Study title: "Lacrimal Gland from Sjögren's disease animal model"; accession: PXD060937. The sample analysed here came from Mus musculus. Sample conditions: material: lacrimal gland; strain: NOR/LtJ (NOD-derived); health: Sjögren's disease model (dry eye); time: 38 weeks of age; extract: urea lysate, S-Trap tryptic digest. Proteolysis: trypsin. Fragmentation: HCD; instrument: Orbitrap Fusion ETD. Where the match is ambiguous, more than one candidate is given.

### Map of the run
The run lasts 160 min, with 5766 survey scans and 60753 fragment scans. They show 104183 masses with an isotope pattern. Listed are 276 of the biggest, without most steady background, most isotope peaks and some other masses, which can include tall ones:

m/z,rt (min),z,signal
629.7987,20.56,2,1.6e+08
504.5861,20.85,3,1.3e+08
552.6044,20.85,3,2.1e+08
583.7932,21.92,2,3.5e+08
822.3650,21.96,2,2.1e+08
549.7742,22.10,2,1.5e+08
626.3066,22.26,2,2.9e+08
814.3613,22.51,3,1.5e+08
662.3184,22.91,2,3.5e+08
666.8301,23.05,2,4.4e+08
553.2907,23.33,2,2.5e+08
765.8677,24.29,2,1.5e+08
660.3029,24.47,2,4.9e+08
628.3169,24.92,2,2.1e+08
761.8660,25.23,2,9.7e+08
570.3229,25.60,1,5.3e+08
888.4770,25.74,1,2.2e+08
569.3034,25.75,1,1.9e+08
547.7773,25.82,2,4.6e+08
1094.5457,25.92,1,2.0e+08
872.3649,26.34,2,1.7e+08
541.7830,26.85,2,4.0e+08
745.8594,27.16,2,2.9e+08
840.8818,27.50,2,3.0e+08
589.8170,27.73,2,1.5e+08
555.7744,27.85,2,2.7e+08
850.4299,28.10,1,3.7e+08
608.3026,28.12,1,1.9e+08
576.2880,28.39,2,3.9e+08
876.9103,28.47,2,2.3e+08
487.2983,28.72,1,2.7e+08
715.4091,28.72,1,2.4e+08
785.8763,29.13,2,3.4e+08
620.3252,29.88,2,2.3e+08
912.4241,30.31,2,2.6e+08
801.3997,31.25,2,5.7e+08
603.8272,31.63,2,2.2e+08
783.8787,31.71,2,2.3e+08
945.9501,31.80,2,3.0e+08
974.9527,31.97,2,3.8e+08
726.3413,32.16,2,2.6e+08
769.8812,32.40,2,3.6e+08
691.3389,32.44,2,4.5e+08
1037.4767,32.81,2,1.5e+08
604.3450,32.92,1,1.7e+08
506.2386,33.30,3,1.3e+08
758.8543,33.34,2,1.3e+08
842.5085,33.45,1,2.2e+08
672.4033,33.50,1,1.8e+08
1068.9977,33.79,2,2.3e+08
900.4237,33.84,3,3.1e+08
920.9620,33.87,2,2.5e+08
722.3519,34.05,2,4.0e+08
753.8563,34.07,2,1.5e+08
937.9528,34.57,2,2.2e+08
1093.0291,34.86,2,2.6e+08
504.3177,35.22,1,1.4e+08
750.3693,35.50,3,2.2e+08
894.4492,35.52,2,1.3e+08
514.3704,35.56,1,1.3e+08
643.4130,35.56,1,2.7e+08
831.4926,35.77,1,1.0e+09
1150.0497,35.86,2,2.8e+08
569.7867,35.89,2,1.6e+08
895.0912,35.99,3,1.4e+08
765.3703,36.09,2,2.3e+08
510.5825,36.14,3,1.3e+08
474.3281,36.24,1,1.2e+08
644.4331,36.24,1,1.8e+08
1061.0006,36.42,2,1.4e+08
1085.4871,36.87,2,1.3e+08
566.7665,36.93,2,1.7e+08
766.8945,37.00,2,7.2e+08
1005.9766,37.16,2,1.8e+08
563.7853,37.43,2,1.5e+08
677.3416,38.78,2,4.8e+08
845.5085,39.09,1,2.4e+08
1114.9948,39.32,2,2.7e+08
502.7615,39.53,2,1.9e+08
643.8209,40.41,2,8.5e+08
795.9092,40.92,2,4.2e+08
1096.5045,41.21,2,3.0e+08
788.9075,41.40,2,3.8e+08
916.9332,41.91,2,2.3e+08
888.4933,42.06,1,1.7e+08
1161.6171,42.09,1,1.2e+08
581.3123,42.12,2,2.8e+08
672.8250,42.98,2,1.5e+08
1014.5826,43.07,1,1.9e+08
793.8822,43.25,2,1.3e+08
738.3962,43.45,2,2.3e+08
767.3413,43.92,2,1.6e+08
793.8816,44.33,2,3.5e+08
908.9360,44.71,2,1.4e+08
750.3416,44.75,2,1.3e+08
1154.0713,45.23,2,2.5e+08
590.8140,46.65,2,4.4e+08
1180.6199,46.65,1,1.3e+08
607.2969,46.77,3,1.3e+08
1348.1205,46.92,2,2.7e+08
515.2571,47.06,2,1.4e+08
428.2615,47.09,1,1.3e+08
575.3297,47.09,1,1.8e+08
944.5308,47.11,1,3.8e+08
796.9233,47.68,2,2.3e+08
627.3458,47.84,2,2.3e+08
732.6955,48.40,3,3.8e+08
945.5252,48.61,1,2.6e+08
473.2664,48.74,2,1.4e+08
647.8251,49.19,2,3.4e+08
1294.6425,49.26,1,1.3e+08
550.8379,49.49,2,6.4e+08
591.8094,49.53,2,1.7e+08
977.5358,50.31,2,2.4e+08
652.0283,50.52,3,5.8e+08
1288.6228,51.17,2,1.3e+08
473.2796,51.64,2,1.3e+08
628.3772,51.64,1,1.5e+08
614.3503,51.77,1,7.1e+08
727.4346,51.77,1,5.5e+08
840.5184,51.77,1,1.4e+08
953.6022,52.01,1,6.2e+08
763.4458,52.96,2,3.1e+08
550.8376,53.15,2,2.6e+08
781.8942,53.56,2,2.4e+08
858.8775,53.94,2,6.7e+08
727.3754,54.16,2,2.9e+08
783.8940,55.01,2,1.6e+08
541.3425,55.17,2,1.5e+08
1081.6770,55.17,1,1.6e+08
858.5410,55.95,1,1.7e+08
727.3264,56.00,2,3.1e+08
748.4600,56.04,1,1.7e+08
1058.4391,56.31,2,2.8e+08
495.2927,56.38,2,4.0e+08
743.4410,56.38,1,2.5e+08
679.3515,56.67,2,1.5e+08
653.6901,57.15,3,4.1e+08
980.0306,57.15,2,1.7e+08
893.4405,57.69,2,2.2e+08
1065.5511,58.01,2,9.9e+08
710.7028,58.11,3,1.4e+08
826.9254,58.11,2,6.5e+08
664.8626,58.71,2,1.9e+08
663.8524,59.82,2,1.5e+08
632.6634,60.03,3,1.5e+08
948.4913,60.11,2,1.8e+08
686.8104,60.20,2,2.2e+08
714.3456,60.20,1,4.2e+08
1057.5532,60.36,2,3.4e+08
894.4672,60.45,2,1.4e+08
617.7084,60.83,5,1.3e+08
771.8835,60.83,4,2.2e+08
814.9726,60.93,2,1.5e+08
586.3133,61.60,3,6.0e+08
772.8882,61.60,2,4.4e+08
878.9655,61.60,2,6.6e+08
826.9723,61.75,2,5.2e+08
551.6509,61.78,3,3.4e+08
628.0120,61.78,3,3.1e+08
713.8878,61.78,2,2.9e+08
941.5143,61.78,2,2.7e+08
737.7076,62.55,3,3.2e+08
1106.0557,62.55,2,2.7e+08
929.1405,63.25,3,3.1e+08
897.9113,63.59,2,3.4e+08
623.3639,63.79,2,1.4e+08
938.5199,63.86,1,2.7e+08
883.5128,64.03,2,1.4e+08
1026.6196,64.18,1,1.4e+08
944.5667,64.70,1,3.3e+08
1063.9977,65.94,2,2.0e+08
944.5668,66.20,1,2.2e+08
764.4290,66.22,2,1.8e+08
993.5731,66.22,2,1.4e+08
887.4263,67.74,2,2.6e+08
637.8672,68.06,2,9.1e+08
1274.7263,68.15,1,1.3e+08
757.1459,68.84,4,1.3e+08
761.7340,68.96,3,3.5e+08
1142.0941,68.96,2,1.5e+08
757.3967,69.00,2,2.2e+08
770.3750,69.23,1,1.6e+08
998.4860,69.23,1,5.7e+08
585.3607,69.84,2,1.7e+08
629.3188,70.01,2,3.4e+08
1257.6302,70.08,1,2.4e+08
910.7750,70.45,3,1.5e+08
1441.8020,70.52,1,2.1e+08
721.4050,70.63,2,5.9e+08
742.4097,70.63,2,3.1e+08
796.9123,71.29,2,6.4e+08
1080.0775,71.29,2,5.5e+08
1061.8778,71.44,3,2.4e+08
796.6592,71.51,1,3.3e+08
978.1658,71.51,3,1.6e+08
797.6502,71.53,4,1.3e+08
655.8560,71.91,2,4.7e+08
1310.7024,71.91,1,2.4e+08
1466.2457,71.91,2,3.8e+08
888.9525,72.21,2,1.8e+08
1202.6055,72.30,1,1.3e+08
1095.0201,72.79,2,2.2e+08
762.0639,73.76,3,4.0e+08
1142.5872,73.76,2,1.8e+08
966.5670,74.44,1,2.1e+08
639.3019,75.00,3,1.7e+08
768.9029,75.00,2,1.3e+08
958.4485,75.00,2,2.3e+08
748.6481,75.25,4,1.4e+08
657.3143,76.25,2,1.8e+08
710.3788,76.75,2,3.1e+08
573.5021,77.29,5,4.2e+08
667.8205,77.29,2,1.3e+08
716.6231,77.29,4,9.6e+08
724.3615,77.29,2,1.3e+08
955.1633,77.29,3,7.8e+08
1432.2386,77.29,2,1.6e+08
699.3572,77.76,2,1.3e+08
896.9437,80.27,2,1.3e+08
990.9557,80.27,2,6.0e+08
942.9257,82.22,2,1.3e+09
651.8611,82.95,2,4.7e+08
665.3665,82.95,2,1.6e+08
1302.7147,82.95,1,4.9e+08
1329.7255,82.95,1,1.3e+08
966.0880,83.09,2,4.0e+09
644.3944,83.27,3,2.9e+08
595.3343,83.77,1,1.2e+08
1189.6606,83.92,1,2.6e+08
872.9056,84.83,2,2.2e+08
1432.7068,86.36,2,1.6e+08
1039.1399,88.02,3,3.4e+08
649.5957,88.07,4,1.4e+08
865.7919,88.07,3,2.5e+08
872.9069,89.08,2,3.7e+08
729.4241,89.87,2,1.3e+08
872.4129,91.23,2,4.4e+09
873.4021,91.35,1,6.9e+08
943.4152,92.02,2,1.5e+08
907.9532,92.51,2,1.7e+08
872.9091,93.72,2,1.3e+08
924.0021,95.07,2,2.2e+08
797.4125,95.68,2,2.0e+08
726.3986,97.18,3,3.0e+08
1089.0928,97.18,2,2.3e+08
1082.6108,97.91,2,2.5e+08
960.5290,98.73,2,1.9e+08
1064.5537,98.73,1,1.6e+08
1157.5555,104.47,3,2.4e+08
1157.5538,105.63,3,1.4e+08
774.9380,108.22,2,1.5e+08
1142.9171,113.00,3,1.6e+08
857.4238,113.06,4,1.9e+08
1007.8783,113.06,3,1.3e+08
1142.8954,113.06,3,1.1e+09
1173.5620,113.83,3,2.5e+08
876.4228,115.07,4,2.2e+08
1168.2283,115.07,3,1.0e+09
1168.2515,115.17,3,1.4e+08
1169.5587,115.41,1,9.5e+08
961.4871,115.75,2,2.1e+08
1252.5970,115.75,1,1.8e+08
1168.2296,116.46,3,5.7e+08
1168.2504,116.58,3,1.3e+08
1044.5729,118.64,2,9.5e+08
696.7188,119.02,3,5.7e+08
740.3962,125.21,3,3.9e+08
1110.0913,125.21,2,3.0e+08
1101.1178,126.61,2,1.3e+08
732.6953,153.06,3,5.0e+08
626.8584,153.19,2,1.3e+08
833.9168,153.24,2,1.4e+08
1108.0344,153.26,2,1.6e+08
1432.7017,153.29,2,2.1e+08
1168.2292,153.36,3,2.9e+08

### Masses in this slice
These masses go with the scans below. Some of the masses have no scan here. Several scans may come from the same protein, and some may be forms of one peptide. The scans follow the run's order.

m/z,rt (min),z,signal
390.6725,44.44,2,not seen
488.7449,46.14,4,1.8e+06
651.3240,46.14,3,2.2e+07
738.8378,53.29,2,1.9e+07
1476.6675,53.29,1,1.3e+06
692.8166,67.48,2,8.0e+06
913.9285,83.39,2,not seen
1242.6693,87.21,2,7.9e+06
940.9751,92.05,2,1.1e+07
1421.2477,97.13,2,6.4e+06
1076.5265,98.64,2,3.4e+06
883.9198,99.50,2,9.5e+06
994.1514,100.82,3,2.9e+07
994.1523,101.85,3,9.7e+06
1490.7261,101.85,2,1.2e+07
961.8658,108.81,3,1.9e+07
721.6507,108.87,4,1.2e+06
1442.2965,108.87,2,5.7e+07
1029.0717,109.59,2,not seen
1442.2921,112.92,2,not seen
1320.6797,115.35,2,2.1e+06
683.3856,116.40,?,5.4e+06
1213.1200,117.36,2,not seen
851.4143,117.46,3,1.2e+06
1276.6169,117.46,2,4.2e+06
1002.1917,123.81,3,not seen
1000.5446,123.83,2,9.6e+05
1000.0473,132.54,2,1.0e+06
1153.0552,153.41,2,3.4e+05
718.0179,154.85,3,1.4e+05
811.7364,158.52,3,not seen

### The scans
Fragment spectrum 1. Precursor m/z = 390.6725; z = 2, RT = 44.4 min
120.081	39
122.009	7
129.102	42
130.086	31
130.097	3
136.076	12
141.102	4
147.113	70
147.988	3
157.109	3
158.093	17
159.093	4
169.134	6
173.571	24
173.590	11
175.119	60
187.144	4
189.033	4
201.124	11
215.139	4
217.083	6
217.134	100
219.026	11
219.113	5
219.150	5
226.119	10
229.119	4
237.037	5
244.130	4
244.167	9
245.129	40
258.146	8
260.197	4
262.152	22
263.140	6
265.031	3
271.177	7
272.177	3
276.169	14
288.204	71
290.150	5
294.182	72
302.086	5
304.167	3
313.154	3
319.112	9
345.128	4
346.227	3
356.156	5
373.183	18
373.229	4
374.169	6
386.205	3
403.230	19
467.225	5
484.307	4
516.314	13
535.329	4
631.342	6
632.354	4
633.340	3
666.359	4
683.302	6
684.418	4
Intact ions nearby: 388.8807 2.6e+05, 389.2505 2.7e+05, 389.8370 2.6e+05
Fragment annotation: none made
Possible sequences: unassigned

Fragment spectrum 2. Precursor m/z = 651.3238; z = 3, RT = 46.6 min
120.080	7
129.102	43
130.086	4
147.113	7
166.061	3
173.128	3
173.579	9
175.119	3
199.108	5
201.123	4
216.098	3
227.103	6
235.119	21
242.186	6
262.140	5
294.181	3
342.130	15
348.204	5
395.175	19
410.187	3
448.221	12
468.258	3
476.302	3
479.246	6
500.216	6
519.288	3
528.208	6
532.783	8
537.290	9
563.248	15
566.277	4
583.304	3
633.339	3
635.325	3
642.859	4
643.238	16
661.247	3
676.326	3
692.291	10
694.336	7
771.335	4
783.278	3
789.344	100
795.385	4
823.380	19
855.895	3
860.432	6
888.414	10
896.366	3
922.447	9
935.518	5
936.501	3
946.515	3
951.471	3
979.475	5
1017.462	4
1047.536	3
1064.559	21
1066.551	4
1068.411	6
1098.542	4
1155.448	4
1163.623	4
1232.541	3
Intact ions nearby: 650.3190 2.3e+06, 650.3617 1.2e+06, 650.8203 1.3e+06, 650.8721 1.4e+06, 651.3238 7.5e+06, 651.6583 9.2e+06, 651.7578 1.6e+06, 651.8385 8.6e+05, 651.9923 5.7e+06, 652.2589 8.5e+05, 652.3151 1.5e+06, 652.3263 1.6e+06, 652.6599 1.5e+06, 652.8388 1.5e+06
Fragment annotation: 147.113 = y1+ +K, 262.140 = y2+ +D, 448.221 = y3+ +W, 563.248 = y4+ +D, 692.291 = y5+ +E, 789.344 = y6+ +P, 395.175 = y6++, 888.414 = y7+ +V, 1017.462 = y8+ +E, 1232.541 = y10+ +SQ, 855.895 = y14++, 242.186 = b2+ +IK, 476.302 = b4+ +PH, 935.518 = b8+, 468.258 = b8++, 1064.559 = b9+ +E, 532.783 = b9++, 1163.623 = b10+ +V, 129.102 = y1-H2O+, 130.086 = y1-NH3+, 216.098 = y3-NH3++, 771.335 = y6-H2O+, 1047.536 = b9-NH3+, 199.108 = internal-PE-CO, 227.103 = internal-PE, 235.119 = internal-PH, 342.130 = internal-PED, 348.204 = internal-PHL, 479.246 = internal-PHLM, 528.208 = internal-PEDW, 566.277 = internal-PHLMS, 643.238 = internal-PEDWD, 694.336 = internal-PHLMSQ
Possible sequences: {"IKPHLMSQEVPEDWDK": "99%"}
From: Protein disulfide-isomerase (P4hb, P09103)

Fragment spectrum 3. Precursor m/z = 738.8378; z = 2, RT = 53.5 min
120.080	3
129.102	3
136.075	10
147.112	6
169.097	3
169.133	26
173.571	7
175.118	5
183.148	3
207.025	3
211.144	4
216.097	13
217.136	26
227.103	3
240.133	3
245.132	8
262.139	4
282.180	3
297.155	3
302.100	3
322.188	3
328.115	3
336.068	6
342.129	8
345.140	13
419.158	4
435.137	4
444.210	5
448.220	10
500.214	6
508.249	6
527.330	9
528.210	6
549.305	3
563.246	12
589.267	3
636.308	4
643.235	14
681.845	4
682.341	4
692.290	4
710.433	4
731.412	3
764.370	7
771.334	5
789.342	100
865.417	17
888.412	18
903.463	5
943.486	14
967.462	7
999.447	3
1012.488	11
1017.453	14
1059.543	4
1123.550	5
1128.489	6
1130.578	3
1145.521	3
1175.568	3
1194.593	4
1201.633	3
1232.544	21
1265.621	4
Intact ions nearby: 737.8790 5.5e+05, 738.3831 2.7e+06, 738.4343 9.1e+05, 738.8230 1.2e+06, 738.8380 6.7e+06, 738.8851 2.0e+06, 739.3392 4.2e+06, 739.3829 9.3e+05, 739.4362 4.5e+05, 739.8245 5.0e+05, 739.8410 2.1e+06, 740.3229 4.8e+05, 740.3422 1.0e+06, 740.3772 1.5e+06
Against scan 2, this peptide measures about 475.29 Da lighter. Recurring here: that scan's y2+, y3+, y4+, y5+, y6+, y7+, y8+ and y10+. Moved by the same mass: that scan's b9+ to 589.267 (b5+ here).
Fragment annotation: 147.112 = y1+ +K, 262.139 = y2+ +D, 448.220 = y3+ +W, 563.246 = y4+ +D, 692.290 = y5+ +E, 789.342 = y6+ +P, 888.412 = y7+ +V, 1017.453 = y8+ +E, 1145.521 = y9+ +Q, 1232.544 = y10+ +S, 245.132 = b2+ +LM, 589.267 = b5+ +SQE, 129.102 = y1-H2O+, 771.334 = y6-H2O+, 999.447 = y8-H2O+, 1128.489 = y9-NH3+, 217.136 = a2+, 216.097 = internal-SQ, 227.103 = internal-PE, 342.129 = internal-PED, 345.140 = internal-SQE, 444.210 = internal-SQEV, 528.210 = internal-PEDW, 643.235 = internal-PEDWD
Possible sequences: {"LMSQEVPEDWDK": "99%"}
From: Protein disulfide-isomerase (P4hb, P09103)

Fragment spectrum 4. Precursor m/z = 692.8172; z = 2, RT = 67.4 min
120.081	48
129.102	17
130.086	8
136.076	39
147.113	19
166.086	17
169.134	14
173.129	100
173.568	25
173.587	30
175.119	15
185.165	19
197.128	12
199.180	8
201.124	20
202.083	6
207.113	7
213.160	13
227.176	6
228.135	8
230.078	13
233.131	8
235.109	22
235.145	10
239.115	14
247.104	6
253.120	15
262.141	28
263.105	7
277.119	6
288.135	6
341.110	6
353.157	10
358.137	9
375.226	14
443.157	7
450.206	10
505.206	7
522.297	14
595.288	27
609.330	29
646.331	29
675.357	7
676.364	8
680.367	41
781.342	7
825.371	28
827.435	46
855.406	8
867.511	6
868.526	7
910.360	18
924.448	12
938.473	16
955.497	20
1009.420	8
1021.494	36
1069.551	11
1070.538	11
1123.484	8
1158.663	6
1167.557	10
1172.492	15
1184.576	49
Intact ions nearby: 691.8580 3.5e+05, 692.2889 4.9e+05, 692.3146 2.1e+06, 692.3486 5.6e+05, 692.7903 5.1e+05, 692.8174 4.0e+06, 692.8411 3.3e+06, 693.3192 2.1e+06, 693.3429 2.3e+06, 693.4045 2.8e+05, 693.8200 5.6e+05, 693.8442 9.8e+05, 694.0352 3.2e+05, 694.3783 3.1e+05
Fragment annotation: 147.113 = y1+ +K, 262.141 = y2+ +D, 450.206 = y4+ +MG, 646.331 = y6+ +PV, 910.360 = y8+ +C[Methylthio]D, 1009.420 = y9+ +V, 505.206 = y9++, 1172.492 = y10+ +Y, 213.160 = b2+ +LV, 1123.484 = b10+, 129.102 = y1-H2O+, 130.086 = y1-NH3+, 185.165 = a2+, 136.076 = imm Y
Possible sequences: {"LVYVC[Methylthio]DPVMGDK": "99%"}
From: Pyridoxal kinase (Pdxk, Q8K183)

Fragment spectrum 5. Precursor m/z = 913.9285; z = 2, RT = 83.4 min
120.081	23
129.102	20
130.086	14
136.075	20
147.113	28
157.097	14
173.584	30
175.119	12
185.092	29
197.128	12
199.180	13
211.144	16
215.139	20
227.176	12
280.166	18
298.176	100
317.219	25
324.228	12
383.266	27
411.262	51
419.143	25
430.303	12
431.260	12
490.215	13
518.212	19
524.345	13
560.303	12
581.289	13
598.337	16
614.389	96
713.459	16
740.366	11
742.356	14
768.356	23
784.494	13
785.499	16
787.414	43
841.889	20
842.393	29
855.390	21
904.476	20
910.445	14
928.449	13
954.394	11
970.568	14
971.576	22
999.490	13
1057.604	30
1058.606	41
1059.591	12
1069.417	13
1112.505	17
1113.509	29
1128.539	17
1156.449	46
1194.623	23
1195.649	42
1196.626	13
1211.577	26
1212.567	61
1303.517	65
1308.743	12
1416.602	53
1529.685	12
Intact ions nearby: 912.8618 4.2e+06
Fragment annotation: 147.113 = y1+ +K, 317.219 = y3+ +AV, 431.260 = y4+ +N, 560.303 = y5+ +E, 954.394 = y8+ +C[Methylthio]NM, 1069.417 = y9+ +D, 1156.449 = y10+ +S, 1303.517 = y11+ +F, 1416.602 = y12+ +I, 1529.685 = y13+ +I, 185.092 = b2+ +SP, 298.176 = b3+ +L, 411.262 = b4+ +I, 524.345 = b5+ +I, 129.102 = y1-H2O+, 130.086 = y1-NH3+, 280.166 = b3-H2O+, 157.097 = a2+, 383.266 = a4+, 324.228 = internal-PLI, 120.081 = imm F
Possible sequences: {"SPLIIFSDC[Methylthio]NMENAVK": "99%"}
From: 4-trimethylaminobutyraldehyde dehydrogenase (Aldh9a1, Q9JLJ2)

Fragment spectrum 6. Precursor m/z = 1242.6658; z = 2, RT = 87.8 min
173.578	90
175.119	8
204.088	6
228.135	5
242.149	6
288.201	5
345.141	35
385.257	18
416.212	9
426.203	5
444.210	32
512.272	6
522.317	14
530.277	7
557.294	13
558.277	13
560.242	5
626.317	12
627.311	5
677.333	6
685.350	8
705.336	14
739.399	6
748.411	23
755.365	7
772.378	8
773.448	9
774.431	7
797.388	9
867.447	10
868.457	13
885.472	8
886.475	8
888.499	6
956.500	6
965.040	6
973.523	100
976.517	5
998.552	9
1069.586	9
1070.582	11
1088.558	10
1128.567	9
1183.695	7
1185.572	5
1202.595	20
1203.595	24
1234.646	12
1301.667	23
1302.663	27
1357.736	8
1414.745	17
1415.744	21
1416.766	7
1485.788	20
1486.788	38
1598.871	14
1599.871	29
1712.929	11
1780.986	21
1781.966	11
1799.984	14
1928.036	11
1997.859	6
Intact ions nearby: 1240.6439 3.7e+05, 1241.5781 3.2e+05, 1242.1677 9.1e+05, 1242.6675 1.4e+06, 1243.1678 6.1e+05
Fragment annotation: none made
Possible sequences: none found

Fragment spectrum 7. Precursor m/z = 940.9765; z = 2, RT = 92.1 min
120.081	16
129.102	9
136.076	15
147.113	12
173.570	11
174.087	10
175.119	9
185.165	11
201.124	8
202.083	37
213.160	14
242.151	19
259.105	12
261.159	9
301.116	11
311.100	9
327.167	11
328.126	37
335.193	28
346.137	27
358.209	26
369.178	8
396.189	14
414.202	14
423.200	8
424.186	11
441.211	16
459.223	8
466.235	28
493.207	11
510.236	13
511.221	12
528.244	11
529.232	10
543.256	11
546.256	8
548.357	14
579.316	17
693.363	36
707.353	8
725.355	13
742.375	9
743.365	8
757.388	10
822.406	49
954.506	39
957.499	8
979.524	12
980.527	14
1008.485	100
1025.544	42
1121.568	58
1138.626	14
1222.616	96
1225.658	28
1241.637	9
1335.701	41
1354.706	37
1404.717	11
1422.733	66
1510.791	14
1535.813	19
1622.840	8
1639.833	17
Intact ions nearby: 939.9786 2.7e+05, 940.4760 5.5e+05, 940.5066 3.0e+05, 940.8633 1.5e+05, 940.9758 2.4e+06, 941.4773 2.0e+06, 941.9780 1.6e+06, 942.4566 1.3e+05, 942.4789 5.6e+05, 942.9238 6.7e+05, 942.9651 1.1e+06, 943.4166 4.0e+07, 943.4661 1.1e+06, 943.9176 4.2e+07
Fragment annotation: 147.113 = y1+ +K, 335.193 = y3+ +ST, 466.235 = y4+ +M, 579.316 = y5+ +L, 693.363 = y6+ +N, 822.406 = y7+ +E, 1008.485 = y8+ +W, 1121.568 = y9+ +L, 1222.616 = y10+ +T, 1335.701 = y11+ +L, 1422.733 = y12+ +S, 1535.813 = y13+ +L, 1622.840 = y14+ +S, 202.083 = b2+ +NS, 259.105 = b3+ +G, 346.137 = b4+ +S, 459.223 = b5+ +L, 546.256 = b6+ +S, 129.102 = y1-H2O+, 1404.717 = y12-H2O+, 328.126 = b4-H2O+, 441.211 = b5-H2O+, 528.244 = b6-H2O+, 742.375 = b8-H2O+, 743.365 = b8-NH3+, 174.087 = a2+, 201.124 = internal-SL, 543.256 = internal-LWEN
Possible sequences: {"NSGSLSLTLWENLMSTK": "99%"}
From: Protein LEG1 homolog (Leg1, Q8C6C9)

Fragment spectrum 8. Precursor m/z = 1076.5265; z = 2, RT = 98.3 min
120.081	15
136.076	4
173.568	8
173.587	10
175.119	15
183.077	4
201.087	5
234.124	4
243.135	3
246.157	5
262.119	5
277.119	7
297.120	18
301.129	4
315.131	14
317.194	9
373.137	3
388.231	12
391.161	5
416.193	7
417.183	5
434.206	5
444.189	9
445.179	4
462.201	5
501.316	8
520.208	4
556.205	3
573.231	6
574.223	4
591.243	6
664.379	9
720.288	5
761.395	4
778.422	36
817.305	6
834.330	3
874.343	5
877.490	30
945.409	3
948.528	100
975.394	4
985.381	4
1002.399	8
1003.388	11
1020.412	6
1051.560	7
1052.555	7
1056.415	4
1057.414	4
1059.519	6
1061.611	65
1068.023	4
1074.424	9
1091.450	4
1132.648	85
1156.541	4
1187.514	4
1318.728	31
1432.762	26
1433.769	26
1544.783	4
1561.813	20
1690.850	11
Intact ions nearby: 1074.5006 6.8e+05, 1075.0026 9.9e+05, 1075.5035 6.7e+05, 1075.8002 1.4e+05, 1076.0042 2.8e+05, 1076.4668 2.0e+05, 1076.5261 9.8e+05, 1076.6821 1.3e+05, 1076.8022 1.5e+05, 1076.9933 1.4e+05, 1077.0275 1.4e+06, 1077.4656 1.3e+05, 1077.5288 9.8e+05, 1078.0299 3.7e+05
Fragment annotation: 175.119 = y1+ +R, 246.157 = y2+ +A, 317.194 = y3+ +A, 388.231 = y4+ +A, 501.316 = y5+ +L, 664.379 = y6+ +Y, 778.422 = y7+ +N, 877.490 = y8+ +V, 948.528 = y9+ +A, 1061.611 = y10+ +I, 1132.648 = y11+ +A, 1318.728 = y12+ +W, 1432.762 = y13+ +N, 1561.813 = y14+ +E, 1690.850 = y15+ +E, 201.087 = b2+ +EA, 315.131 = b3+ +N, 462.201 = b4+ +F, 591.243 = b5+ +E, 720.288 = b6+ +E, 834.330 = b7+ +N, 1020.412 = b8+ +W, 1091.450 = b9+ +A, 761.395 = y7-NH3+, 1544.783 = y14-NH3+, 183.077 = b2-H2O+, 297.120 = b3-H2O+, 444.189 = b4-H2O+, 573.231 = b5-H2O+, 817.305 = b7-NH3+, 1002.399 = b8-H2O+, 1003.388 = b8-NH3+, 1074.424 = b9-NH3+, 1187.514 = b10-NH3+, 434.206 = a4+, 1068.023 = parent-NH3++, 234.124 = internal-NF-CO, 262.119 = internal-NF, 277.119 = internal-FE, 301.129 = internal-NW, 373.137 = internal-EEN, 391.161 = internal-NFE, 520.208 = internal-NFEE, 120.081 = imm F, 136.076 = imm Y, 1433.769 = y13+ iso1
Possible sequences: {"EANFEENWAIAVNYLAAAR": "99%"}
From: Protein LEG1 homolog (Leg1, Q8C6C9)

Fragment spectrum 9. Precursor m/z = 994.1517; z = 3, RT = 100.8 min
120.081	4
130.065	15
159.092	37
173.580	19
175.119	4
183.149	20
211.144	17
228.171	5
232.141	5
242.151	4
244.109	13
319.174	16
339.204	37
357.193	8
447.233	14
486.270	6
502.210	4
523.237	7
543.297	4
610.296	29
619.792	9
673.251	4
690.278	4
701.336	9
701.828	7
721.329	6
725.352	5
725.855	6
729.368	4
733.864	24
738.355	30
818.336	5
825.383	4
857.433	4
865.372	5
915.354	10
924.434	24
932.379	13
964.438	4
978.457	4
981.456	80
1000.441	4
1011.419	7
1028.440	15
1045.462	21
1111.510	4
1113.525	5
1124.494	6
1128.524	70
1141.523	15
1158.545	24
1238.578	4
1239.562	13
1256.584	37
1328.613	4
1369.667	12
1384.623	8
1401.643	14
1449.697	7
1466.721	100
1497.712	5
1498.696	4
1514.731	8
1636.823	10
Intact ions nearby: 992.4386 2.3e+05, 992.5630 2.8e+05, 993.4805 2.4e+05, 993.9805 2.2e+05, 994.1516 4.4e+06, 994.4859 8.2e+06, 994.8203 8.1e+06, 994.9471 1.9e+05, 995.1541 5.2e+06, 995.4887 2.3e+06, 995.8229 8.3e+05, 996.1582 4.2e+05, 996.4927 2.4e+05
Fragment annotation: 175.119 = y1+ +R, 232.141 = y2+ +G, 319.174 = y3+ +S, 447.233 = y4+ +Q, 610.296 = y5+ +Y, 738.355 = y6+ +Q, 924.434 = y7+ +W, 981.456 = y8+ +G, 1128.524 = y9+ +F, 1256.584 = y10+ +Q, 1369.667 = y11+ +L, 1466.721 = y12+ +P, 733.864 = y12++, 1636.823 = y14+ +GL, 690.278 = b6+, 818.336 = b7+ +Q, 932.379 = b8+ +N, 1045.462 = b9+ +L, 1158.545 = b10+ +L, 1401.643 = b12+ +WG, 1514.731 = b13+ +L, 721.329 = y6-NH3+, 964.438 = y8-NH3+, 1238.578 = y10-H2O+, 1239.562 = y10-NH3+, 619.792 = y10-H2O++, 1449.697 = y12-NH3+, 725.352 = y12-NH3++, 673.251 = b6-NH3+, 915.354 = b8-NH3+, 1028.440 = b9-NH3+, 1141.523 = b10-NH3+, 1384.623 = b12-NH3+, 1497.712 = b13-NH3+, 183.149 = internal-LP-CO, 211.144 = internal-LP, 242.151 = internal-LQ, 244.109 = internal-WG, 339.204 = internal-PLQ, 357.193 = internal-LWG, 486.270 = internal-PLQF, 543.297 = internal-PLQFG, 120.081 = imm F, 159.092 = imm W, 725.855 = y12-NH3++ iso1
Possible sequences: {"YGPENEQNLLWGLPLQFGWQYQSGR": "99%"}
From: Protein LEG1 homolog (Leg1, Q8C6C9)

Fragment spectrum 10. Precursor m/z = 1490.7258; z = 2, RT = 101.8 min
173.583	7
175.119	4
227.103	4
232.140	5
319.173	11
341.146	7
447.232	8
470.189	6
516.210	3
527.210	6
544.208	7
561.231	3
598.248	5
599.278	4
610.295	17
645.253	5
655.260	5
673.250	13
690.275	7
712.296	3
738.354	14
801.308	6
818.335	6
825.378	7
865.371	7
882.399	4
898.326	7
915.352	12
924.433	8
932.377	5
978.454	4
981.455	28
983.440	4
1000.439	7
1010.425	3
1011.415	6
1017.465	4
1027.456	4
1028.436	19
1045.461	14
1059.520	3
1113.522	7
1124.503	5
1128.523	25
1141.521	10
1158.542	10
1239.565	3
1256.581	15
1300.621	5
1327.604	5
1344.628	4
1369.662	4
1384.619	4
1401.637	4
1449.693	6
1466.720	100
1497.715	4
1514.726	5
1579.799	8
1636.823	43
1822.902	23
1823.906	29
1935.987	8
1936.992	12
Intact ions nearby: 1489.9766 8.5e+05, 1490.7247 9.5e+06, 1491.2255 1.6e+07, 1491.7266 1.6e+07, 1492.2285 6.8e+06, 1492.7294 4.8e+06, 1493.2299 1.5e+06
Same neutral mass as scan 9, at another charge. Shared peaks include scan 9's y6+, y7+, y8+, y9+, y10+, y11+, y12+ and y14+.
Fragment annotation: 175.119 = y1+ +R, 232.140 = y2+ +G, 319.173 = y3+ +S, 447.232 = y4+ +Q, 610.295 = y5+ +Y, 738.354 = y6+ +Q, 924.433 = y7+ +W, 981.455 = y8+ +G, 1128.523 = y9+ +F, 1256.581 = y10+ +Q, 1369.662 = y11+ +L, 1466.720 = y12+ +P, 1579.799 = y13+ +L, 1636.823 = y14+ +G, 1822.902 = y15+ +W, 1935.987 = y16+ +L, 561.231 = b5+, 690.275 = b6+ +E, 818.335 = b7+ +Q, 932.377 = b8+ +N, 1045.461 = b9+ +L, 1158.542 = b10+ +L, 1344.628 = b11+ +W, 1401.637 = b12+ +G, 1514.726 = b13+ +L, 1239.565 = y10-NH3+, 1449.693 = y12-NH3+, 544.208 = b5-NH3+, 673.250 = b6-NH3+, 801.308 = b7-NH3+, 915.352 = b8-NH3+, 1027.456 = b9-H2O+, 1028.436 = b9-NH3+, 1141.521 = b10-NH3+, 1327.604 = b11-NH3+, 1384.619 = b12-NH3+, 1497.715 = b13-NH3+, 1017.465 = a9+, 227.103 = internal-PE, 341.146 = internal-PEN, 470.189 = internal-PENE, 598.248 = internal-PENEQ, 1823.906 = y15+ iso1, 1936.992 = y16+ iso1
Possible sequences: {"YGPENEQNLLWGLPLQFGWQYQSGR": "99%"}
From: Protein LEG1 homolog (Leg1, Q8C6C9)

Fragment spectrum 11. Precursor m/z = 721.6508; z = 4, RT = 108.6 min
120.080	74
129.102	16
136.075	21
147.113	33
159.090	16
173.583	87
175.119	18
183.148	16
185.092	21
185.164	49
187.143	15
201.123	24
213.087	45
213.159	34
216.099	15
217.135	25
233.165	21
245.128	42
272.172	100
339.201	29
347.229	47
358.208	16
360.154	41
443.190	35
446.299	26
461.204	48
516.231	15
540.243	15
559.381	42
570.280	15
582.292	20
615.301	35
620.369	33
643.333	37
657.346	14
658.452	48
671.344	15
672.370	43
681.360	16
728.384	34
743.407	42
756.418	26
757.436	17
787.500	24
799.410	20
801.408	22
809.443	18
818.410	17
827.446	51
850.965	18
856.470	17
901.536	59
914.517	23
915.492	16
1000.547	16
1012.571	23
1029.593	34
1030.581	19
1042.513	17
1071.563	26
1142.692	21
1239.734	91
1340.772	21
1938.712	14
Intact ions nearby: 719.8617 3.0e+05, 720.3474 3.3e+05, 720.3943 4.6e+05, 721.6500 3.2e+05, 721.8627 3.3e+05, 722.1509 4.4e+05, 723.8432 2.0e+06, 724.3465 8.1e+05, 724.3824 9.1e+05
Fragment annotation: 147.113 = y1+ +K, 347.229 = y3+ +SL, 446.299 = y4+ +V, 559.381 = y5+ +L, 658.452 = y6+ +V, 787.500 = y7+ +E, 901.536 = y8+ +N, 1029.593 = y9+ +Q, 1142.692 = y10+ +L, 1239.734 = y11+ +P, 620.369 = y11++, 1340.772 = y12+ +T, 213.159 = b2+ +VL, 643.333 = b6+, 756.418 = b7+ +I, 827.446 = b8+ +A, 1071.563 = b10+ +PF, 129.102 = y1-H2O+, 1012.571 = y9-NH3+, 809.443 = b8-H2O+, 185.164 = a2+, 185.092 = internal-PD-CO, 201.123 = internal-SL, 213.087 = internal-PD, 217.135 = internal-PF-CO, 245.128 = internal-PF, 339.201 = internal-PLQ, 360.154 = internal-PDF, 461.204 = internal-PDFT, 582.292 = internal-PLQNE, 671.344 = internal-PDFTPL, 681.360 = internal-PLQNEV, 120.080 = imm F
Possible sequences: {"VLVDTDIAPFIPDFTPLQNEVLVSLK": "99%"}
From: Protein LEG1 homolog (Leg1, Q8C6C9)

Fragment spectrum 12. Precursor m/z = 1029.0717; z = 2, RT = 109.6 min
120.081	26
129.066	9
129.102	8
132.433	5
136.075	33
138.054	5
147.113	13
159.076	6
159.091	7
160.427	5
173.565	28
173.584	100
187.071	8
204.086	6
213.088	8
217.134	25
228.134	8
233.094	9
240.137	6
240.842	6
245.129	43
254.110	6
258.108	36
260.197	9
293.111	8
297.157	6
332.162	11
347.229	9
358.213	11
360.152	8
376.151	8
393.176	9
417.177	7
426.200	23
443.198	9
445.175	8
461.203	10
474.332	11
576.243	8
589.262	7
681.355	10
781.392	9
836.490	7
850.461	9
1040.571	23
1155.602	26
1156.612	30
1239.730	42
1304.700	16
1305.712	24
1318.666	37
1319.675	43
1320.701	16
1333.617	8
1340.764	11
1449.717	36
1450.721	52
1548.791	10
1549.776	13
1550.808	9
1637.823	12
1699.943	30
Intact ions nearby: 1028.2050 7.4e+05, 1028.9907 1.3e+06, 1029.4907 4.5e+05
Compared with scan 11, this peptide measures about 826.45 Da lighter. The peaks in common include that scan's y1+, y3+ and y11+.
Fragment annotation: 147.113 = y1+ +K, 260.197 = y2+ +L, 347.229 = y3+ +S, 1239.730 = y11+, 1699.943 = y15+, 850.461 = y15++, 245.129 = b2+ +PF, 358.213 = b3+ +I, 1156.612 = b10+, 129.102 = y1-H2O+, 217.134 = a2+, 360.152 = internal-PDF, 461.203 = internal-PDFT, 681.355 = internal-PLQNEV, 120.081 = imm F
Possible sequences: {"PFIPDFTPLQNEVLVSLK": "90%"}
From: Protein LEG1 homolog (Leg1, Q8C6C9)

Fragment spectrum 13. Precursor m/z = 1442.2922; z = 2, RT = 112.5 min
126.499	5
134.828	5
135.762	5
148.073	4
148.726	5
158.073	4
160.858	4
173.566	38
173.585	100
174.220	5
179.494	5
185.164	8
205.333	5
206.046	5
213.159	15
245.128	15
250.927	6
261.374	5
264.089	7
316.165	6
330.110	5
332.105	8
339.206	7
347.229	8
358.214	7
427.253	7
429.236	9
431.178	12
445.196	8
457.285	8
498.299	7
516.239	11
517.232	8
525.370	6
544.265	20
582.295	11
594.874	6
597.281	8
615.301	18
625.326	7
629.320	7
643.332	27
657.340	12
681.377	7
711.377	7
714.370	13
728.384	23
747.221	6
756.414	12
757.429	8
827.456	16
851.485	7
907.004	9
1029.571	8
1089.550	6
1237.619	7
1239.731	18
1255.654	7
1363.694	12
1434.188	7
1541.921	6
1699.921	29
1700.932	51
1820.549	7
The same neutral mass as scan 11, in a different charge state, but 4 min later. Recurring here: that scan's b2+, b6+, b7+, b8+, y3+ and y11+.
Fragment annotation: 347.229 = y3+ +SLK, 1239.731 = y11+, 1699.921 = y15+, 907.004 = y16++ +I, 213.159 = b2+ +VL, 427.253 = b4+ +VD, 643.332 = b6+ +TD, 756.414 = b7+ +I, 827.456 = b8+ +A, 625.326 = b6-H2O+, 185.164 = a2+, 316.165 = internal-APF, 358.214 = internal-PFI, 429.236 = internal-LVDT, 431.178 = internal-VDTD, 445.196 = internal-DTDI, 1700.932 = y15+ iso1
Possible sequences: {"VLVDTDIAPFIPDFTPLQNEVLVSLK": "90%"}
From: Protein LEG1 homolog (Leg1, Q8C6C9)

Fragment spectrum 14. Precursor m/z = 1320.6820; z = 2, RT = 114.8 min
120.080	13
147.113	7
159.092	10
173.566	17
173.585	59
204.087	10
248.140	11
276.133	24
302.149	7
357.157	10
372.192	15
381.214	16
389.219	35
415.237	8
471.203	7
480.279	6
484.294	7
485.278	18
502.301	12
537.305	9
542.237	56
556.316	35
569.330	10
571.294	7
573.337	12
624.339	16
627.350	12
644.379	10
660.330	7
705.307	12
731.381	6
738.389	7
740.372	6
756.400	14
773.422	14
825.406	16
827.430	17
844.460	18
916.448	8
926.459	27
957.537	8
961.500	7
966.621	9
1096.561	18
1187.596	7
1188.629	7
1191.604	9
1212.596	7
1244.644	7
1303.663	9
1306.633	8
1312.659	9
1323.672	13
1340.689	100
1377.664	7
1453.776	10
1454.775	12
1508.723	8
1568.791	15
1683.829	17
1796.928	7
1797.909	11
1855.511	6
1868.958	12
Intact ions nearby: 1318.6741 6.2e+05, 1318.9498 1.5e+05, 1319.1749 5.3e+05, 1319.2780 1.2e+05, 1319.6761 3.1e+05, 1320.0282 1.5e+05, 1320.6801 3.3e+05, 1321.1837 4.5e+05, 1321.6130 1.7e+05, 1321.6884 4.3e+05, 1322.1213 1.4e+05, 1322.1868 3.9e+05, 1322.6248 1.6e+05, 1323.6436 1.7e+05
Fragment annotation: 147.113 = y1+ +K, 381.214 = y3+ +FS, 480.279 = y4+ +V, 537.305 = y5+ +G, 624.339 = y6+ +S, 738.389 = y7+ +N, 825.406 = y8+ +S, 926.459 = y9+ +T, 1096.561 = y11+ +GI, 1340.689 = y13+ +PF, 1453.776 = y14+ +I, 1568.791 = y15+ +D, 1683.829 = y16+ +D, 1796.928 = y17+ +I, 276.133 = b2+ +QF, 389.219 = b3+ +L, 502.301 = b4+ +L, 573.337 = b5+ +A, 644.379 = b6+ +A, 773.422 = b7+ +E, 844.460 = b8+ +A, 957.537 = b9+ +I, 1187.596 = b11+ +DD, 1323.672 = y13-NH3+, 372.192 = b3-NH3+, 484.294 = b4-H2O+, 485.278 = b4-NH3+, 556.316 = b5-NH3+, 627.350 = b6-NH3+, 756.400 = b7-NH3+, 827.430 = b8-NH3+, 248.140 = a2+, 302.149 = internal-PFG, 415.237 = internal-IPFG, 120.080 = imm F, 1454.775 = y14+ iso1
Possible sequences: {"QFLLAAEAIDDIPFGITSNSGVFSK": "99%"}
From: Protein disulfide-isomerase (P4hb, P09103)

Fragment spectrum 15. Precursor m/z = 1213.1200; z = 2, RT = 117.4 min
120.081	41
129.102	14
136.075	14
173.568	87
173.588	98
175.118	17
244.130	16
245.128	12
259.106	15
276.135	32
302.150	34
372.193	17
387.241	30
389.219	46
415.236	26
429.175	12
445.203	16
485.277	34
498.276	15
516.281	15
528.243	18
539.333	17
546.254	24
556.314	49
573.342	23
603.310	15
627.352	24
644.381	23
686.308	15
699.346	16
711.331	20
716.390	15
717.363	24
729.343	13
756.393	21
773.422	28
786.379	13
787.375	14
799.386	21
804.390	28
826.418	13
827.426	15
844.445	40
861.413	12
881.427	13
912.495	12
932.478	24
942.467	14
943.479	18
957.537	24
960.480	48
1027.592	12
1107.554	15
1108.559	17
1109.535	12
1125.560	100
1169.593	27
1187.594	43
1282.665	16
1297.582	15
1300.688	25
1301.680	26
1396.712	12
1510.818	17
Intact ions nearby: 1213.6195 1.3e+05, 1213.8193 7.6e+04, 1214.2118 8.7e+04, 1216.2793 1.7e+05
Compared with scan 14, this peptide measures about 215.12 Da lighter. Recurring here: that scan's b2+, b3+, b5+, b6+, b7+, b8+, b9+ and b11+. Shifted by that mass: scan 14's y9+ to 711.331 (y7+ here), y11+ to 881.427 (y9+ here), y13+ to 1125.560 (y11+ here).
Fragment annotation: 711.331 = y7+, 881.427 = y9+ +GI, 1125.560 = y11+ +PF, 276.135 = b2+ +QF, 389.219 = b3+ +L, 573.342 = b5+ +LA, 644.381 = b6+ +A, 773.422 = b7+ +E, 844.445 = b8+ +A, 957.537 = b9+ +I, 1187.594 = b11+ +DD, 1300.688 = b12+ +I, 1107.554 = y11-H2O+, 259.106 = b2-NH3+, 372.193 = b3-NH3+, 485.277 = b4-NH3+, 556.314 = b5-NH3+, 627.352 = b6-NH3+, 756.393 = b7-NH3+, 827.426 = b8-NH3+, 1169.593 = b11-H2O+, 1282.665 = b12-H2O+, 244.130 = internal-SGV, 245.128 = internal-PF, 302.150 = internal-PFG, 415.236 = internal-IPFG, 516.281 = internal-PFGIT, 120.081 = imm F, 1108.559 = y11-H2O+ iso1, 1301.680 = b12+ iso1
Possible sequences: {"QFLLAAEAIDDIPFGITSNSGVF": "99%"}
From: Protein disulfide-isomerase (P4hb, P09103)

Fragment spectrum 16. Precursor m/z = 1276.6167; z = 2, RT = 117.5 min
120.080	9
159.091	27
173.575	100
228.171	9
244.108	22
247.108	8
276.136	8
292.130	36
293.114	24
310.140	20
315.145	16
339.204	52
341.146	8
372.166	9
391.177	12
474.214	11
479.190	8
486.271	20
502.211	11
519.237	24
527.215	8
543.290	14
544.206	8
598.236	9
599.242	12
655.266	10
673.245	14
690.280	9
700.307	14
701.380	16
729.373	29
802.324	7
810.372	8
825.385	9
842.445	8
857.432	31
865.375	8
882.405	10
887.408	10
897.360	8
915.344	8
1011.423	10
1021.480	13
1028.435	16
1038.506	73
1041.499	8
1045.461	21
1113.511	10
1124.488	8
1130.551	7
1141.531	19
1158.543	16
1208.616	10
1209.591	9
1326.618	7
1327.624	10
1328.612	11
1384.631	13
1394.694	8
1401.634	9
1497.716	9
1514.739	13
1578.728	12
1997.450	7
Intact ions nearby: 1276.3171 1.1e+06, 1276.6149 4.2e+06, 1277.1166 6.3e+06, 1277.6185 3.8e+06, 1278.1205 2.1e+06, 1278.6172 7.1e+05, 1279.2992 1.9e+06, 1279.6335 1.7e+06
Against scan 9, this peptide measures about 428.21 Da lighter. Recurring here: that scan's b6+, b9+, b10+, b12+ and b13+. Shifted by that mass: scan 9's y6+ to 310.140 (y2+ here), y9+ to 700.307 (y5+ here), y12+ to 1038.506 (y8+ here), y14+ to 1208.616 (y10+ here).
Fragment annotation: 310.140 = y2+ +QY, 700.307 = y5+ +FGW, 1038.506 = y8+ +PLQ, 1208.616 = y10+ +GL, 1394.694 = y11+ +W, 690.280 = b6+, 1045.461 = b9+ +QNL, 1158.543 = b10+ +L, 1401.634 = b12+ +WG, 1514.739 = b13+ +L, 292.130 = y2-H2O+, 293.114 = y2-NH3+, 479.190 = y3-NH3+, 1021.480 = y8-NH3+, 544.206 = b5-NH3+, 673.245 = b6-NH3+, 915.344 = b8-NH3+, 1028.435 = b9-NH3+, 1141.531 = b10-NH3+, 1326.618 = b11-H2O+, 1384.631 = b12-NH3+, 1497.716 = b13-NH3+, 1130.551 = a10+, 339.204 = internal-PLQ, 341.146 = internal-PEN, 372.166 = internal-GWQ, 391.177 = internal-FGW, 486.271 = internal-PLQF, 519.237 = internal-QFGW, 543.290 = internal-PLQFG, 729.373 = internal-PLQFGW, 120.080 = imm F, 159.091 = imm W, 1327.624 = b11-H2O+ iso1
Possible sequences: {"YGPENEQNLLWGLPLQFGWQY": "90%"}
From: Protein LEG1 homolog (Leg1, Q8C6C9)

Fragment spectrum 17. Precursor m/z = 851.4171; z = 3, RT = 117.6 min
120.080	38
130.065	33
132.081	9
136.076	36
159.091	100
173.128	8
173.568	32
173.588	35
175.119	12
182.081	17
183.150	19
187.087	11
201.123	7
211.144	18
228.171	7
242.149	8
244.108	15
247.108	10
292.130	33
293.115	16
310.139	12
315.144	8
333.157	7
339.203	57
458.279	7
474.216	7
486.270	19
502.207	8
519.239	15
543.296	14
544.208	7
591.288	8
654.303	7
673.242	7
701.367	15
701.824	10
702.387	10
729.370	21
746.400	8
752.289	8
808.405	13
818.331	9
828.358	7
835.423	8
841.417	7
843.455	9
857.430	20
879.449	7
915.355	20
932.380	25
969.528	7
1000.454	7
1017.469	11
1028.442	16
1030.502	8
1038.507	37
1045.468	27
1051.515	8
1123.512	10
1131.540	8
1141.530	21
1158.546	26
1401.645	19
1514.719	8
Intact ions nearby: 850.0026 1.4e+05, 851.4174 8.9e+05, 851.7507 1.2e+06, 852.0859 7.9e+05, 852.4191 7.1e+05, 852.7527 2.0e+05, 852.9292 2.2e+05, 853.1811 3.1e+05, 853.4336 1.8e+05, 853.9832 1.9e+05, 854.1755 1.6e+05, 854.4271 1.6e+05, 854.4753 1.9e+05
The same neutral mass as scan 16, at another charge and at about the same time. The peaks in common include scan 16's b9+, b10+, b12+, b13+, y2+ and y8+.
Fragment annotation: 182.081 = y1+ +Y, 310.139 = y2+ +Q, 828.358 = y6+, 1038.507 = y8+ +PL, 818.331 = b7+, 932.380 = b8+ +N, 1045.468 = b9+ +L, 1158.546 = b10+ +L, 1401.645 = b12+ +WG, 1514.719 = b13+ +L, 292.130 = y2-H2O+, 293.115 = y2-NH3+, 544.208 = b5-NH3+, 673.242 = b6-NH3+, 915.355 = b8-NH3+, 1028.442 = b9-NH3+, 1141.530 = b10-NH3+, 1017.469 = a9+, 183.150 = internal-LP-CO, 211.144 = internal-LP, 242.149 = internal-LQ, 244.108 = internal-WG, 315.144 = internal-WQ, 333.157 = internal-QFG, 339.203 = internal-PLQ, 486.270 = internal-PLQF, 543.296 = internal-PLQFG, 729.370 = internal-PLQFGW, 120.080 = imm F, 136.076 = imm Y, 159.091 = imm W
Possible sequences: {"YGPENEQNLLWGLPLQFGWQY": "90%"}
From: Protein LEG1 homolog (Leg1, Q8C6C9)

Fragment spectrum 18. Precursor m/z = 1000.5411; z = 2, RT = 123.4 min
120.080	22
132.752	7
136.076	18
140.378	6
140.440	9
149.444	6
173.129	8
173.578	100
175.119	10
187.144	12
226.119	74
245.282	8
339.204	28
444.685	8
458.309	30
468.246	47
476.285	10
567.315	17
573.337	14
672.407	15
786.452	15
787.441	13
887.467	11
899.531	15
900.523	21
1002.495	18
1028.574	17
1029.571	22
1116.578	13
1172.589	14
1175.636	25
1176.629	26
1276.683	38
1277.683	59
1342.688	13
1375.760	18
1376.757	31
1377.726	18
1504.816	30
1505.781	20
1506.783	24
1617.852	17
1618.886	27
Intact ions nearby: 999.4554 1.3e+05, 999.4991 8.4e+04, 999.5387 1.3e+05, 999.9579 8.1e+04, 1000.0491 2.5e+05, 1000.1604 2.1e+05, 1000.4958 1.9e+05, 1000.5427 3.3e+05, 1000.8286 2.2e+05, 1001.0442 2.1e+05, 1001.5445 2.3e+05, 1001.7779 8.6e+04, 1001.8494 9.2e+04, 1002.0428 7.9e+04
Fragment annotation: 175.119 = y1+ +R, 458.309 = y4+ +GIL, 573.337 = y5+ +N[Deamidated], 672.407 = y6+ +V, 787.441 = y7+ +D, 900.523 = y8+ +I, 1029.571 = y9+ +E, 1176.629 = y10+ +F, 1277.683 = y11+ +T, 1376.757 = y12+ +V, 1505.781 = y13+ +E, 1618.886 = y14+ +I, 339.204 = internal-PQI, 468.246 = internal-PQIE, 567.315 = internal-PQIEV, 120.080 = imm F, 1506.783 = y13+ iso1
Possible sequences: {"GVPQIEVTFEIDVN[Deamidated]GILR": "50%", "GVPQIEVTFEIDVN[Deamidated]GIIR": "50%"}
From: Endoplasmic reticulum chaperone BiP (Hspa5, P20029)

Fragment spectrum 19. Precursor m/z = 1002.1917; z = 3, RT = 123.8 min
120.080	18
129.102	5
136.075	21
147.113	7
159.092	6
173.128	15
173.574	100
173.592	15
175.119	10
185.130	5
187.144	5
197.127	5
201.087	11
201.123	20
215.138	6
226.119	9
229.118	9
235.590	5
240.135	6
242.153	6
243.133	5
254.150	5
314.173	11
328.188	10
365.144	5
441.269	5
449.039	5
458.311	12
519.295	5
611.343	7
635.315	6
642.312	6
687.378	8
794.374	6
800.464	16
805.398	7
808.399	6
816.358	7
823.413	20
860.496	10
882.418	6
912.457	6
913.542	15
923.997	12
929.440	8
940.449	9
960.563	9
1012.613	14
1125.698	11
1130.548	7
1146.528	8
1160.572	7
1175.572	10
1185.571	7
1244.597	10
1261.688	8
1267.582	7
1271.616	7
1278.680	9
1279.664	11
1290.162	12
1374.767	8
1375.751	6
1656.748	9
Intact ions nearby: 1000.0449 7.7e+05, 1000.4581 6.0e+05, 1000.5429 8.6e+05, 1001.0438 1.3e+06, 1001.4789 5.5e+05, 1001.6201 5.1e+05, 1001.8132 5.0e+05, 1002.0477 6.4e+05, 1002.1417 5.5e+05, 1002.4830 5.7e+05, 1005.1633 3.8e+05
Fragment annotation: 175.119 = y1+ +R, 458.311 = y4+ +GIL, 687.378 = y6+ +ND, 800.464 = y7+ +L, 913.542 = y8+ +L, 1012.613 = y9+ +V, 1125.698 = y10+ +L, 816.358 = b7+, 1244.597 = b11+, 940.449 = b17++, 120.080 = imm F, 136.075 = imm Y
Possible sequences: {"FSDSHELSELVYSASNLLVLLNDGILR": "90%"}
From: Peroxisomal membrane protein PEX16 (Pex16, Q91XC9)

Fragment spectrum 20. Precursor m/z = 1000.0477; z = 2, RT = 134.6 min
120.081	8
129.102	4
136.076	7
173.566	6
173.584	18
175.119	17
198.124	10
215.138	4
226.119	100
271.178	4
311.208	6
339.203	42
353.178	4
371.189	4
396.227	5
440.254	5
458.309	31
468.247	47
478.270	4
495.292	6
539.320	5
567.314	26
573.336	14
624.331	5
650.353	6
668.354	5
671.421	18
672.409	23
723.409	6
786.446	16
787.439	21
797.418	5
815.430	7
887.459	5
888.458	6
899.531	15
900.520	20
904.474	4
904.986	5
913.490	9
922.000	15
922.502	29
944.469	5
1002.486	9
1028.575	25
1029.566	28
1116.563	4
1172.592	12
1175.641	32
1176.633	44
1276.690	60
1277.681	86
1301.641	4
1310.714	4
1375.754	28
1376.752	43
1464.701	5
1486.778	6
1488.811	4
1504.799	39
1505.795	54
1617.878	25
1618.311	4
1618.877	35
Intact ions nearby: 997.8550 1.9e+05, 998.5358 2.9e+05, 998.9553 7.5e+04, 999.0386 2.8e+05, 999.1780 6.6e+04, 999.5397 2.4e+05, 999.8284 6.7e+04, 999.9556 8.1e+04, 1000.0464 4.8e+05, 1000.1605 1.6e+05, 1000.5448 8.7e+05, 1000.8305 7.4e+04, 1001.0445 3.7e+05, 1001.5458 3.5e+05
Fragment annotation: 175.119 = y1+ +R, 458.309 = y4+ +GIL, 671.421 = y6+ +VN, 786.446 = y7+ +D, 899.531 = y8+ +I, 1028.575 = y9+ +E, 1175.641 = y10+ +F, 1276.690 = y11+ +T, 1375.754 = y12+ +V, 1504.799 = y13+ +E, 1617.878 = y14+ +I, 922.000 = y16++ +PQ, 495.292 = b5+, 624.331 = b6+ +E, 723.409 = b7+ +V, 271.178 = y2-NH3+, 1486.778 = y13-H2O+, 913.490 = y16-NH3++, 478.270 = b5-NH3+, 129.102 = a2+, 339.203 = internal-PQI, 371.189 = internal-QIE, 468.247 = internal-PQIE, 567.314 = internal-PQIEV, 120.081 = imm F, 922.502 = y16++ iso1, 1376.752 = y12+ iso1, 1505.795 = y13+ iso1, 1618.877 = y14+ iso1
Possible sequences: {"GVPQIEVTFEIDVNGILR": "50%", "GVPQIEVTFEIDVNGIIR": "50%"}
From: Endoplasmic reticulum chaperone BiP (Hspa5, P20029)

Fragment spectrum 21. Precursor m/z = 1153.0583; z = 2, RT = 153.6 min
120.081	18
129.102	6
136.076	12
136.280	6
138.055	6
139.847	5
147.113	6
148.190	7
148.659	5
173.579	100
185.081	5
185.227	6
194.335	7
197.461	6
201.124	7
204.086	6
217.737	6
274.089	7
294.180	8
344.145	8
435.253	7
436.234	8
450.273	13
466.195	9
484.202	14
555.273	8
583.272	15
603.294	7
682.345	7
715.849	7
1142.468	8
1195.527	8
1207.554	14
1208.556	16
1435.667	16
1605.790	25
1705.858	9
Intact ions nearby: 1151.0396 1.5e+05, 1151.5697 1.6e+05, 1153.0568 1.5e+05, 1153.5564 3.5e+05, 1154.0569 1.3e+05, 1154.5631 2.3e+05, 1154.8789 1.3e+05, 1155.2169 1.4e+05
Fragment annotation: 147.113 = y1+ +K, 294.180 = y2+ +F, 450.273 = y4+ +GV, 1207.554 = y11+, 1435.667 = y13+ +DL, 1605.790 = y15+ +GI, 344.145 = b3+ +EDV, 129.102 = y1-H2O+, 484.202 = b5-H2O+, 583.272 = b6-H2O+, 682.345 = b7-H2O+, 120.081 = imm F, 136.076 = imm Y, 1208.556 = y11+ iso1
Possible sequences: {"EDVGTVVGIDLGTTYSC[Methylthio]VGVFK": "90%"}
From: Endoplasmic reticulum chaperone BiP (Hspa5, P20029)

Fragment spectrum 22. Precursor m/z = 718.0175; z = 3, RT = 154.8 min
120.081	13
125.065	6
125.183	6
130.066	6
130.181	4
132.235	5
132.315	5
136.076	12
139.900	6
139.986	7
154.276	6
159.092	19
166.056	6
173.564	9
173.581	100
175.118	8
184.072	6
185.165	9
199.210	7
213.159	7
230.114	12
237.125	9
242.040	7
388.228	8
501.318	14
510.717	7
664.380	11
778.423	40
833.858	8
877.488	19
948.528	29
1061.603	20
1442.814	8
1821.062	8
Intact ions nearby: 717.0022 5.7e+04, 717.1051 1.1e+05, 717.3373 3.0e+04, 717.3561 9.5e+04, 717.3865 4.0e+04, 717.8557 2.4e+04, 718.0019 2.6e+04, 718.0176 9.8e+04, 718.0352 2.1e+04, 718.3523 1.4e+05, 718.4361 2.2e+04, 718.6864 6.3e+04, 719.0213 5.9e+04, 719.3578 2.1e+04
The same neutral mass as scan 8, at another charge, but 57 min later. The peaks in common include that scan's y1+, y4+, y5+, y6+, y7+, y8+, y9+ and y10+.
Fragment annotation: 175.118 = y1+ +R, 388.228 = y4+ +AAA, 501.318 = y5+ +L, 664.380 = y6+ +Y, 778.423 = y7+ +N, 877.488 = y8+ +V, 948.528 = y9+ +A, 1061.603 = y10+ +I, 120.081 = imm F, 136.076 = imm Y, 159.092 = imm W
Possible sequences: {"EANFEENWAIAVNYLAAAR": "90%"}
From: Protein LEG1 homolog (Leg1, Q8C6C9)

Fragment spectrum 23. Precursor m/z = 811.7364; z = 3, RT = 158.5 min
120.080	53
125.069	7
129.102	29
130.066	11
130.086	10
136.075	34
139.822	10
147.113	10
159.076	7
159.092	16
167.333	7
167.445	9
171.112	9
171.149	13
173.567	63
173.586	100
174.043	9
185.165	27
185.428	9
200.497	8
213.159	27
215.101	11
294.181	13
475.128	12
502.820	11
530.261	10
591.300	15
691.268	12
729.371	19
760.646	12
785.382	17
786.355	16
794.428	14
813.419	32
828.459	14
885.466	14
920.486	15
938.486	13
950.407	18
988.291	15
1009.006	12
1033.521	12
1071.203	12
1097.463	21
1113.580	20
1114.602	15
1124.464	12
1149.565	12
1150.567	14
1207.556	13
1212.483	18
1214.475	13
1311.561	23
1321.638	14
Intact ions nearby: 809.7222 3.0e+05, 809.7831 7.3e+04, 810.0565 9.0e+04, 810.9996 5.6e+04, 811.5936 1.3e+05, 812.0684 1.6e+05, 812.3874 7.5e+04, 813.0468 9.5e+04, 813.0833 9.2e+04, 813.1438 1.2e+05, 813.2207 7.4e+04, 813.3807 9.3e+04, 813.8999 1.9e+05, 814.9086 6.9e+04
Against scan 21, the neutral mass is about 128.09 Da heavier. Recurring here: scan 21's y1+, y2+ and y11+.
Fragment annotation: 147.113 = y1+ +K, 294.181 = y2+ +F, 785.382 = y7+, 1207.556 = y11+, 729.371 = b7+, 828.459 = b8+ +V, 885.466 = b9+ +G, 1113.580 = b11+ +ID, 129.102 = y1-H2O+, 130.086 = y1-NH3+, 120.080 = imm F, 136.075 = imm Y
Possible sequences: {"KEDVGTVVGIDLGTTYSC[Methylthio]VGVFK": "90%"}
From: Endoplasmic reticulum chaperone BiP (Hspa5, P20029)

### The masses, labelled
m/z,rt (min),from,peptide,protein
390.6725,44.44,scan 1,unknown,-
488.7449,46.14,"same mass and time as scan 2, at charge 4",IKPHLMSQEVPEDWDK,P4hb
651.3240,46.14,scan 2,IKPHLMSQEVPEDWDK,P4hb
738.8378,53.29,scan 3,LMSQEVPEDWDK,P4hb
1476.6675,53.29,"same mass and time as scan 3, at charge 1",LMSQEVPEDWDK,P4hb
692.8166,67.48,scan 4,LVYVC[Methylthio]DPVMGDK,Pdxk
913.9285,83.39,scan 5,SPLIIFSDC[Methylthio]NMENAVK,Aldh9a1
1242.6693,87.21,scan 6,unknown,-
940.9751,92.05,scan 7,NSGSLSLTLWENLMSTK,Leg1
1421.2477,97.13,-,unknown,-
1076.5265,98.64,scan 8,EANFEENWAIAVNYLAAAR,Leg1
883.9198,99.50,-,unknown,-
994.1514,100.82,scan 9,YGPENEQNLLWGLPLQFGWQYQSGR,Leg1
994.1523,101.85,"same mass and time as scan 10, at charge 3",YGPENEQNLLWGLPLQFGWQYQSGR,Leg1
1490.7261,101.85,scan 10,YGPENEQNLLWGLPLQFGWQYQSGR,Leg1
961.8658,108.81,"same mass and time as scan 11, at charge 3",VLVDTDIAPFIPDFTPLQNEVLVSLK,Leg1
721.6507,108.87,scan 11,VLVDTDIAPFIPDFTPLQNEVLVSLK,Leg1
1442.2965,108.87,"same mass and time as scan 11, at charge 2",VLVDTDIAPFIPDFTPLQNEVLVSLK,Leg1
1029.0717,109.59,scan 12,PFIPDFTPLQNEVLVSLK,Leg1
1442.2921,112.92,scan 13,VLVDTDIAPFIPDFTPLQNEVLVSLK,Leg1
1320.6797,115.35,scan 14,QFLLAAEAIDDIPFGITSNSGVFSK,P4hb
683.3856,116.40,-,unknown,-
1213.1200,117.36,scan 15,QFLLAAEAIDDIPFGITSNSGVF,P4hb
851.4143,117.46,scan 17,YGPENEQNLLWGLPLQFGWQY,Leg1
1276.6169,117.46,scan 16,YGPENEQNLLWGLPLQFGWQY,Leg1
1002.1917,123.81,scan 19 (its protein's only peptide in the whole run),FSDSHELSELVYSASNLLVLLNDGILR,Pex16 (rests on one peptide)
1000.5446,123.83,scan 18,GVPQIEVTFEIDVN[Deamidated]GILR (I or L uncertain),Hspa5
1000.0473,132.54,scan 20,GVPQIEVTFEIDVNGILR (I or L uncertain),Hspa5
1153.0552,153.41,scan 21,EDVGTVVGIDLGTTYSC[Methylthio]VGVFK,Hspa5
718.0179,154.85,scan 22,EANFEENWAIAVNYLAAAR,Leg1
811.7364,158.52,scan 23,KEDVGTVVGIDLGTTYSC[Methylthio]VGVFK,Hspa5

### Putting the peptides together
- Scans 2, 3, 14 and 15: 4 peptides of Protein disulfide-isomerase (P4hb, P09103). These scans cover residues 173-197 and 353-368 of its 509 residues.
- Scans 7, 8, 9, 10, 11, 12, 13, 16, 17 and 22: 6 peptides of Protein LEG1 homolog (Leg1, Q8C6C9). These scans cover residues 78-102, 233-251, 270-295 and 303-319 of its 337 residues.
- Scans 18, 20, 21 and 23: 3 peptides of Endoplasmic reticulum chaperone BiP (Hspa5, P20029). These scans cover residues 25-47 and 494-511 of its 655 residues.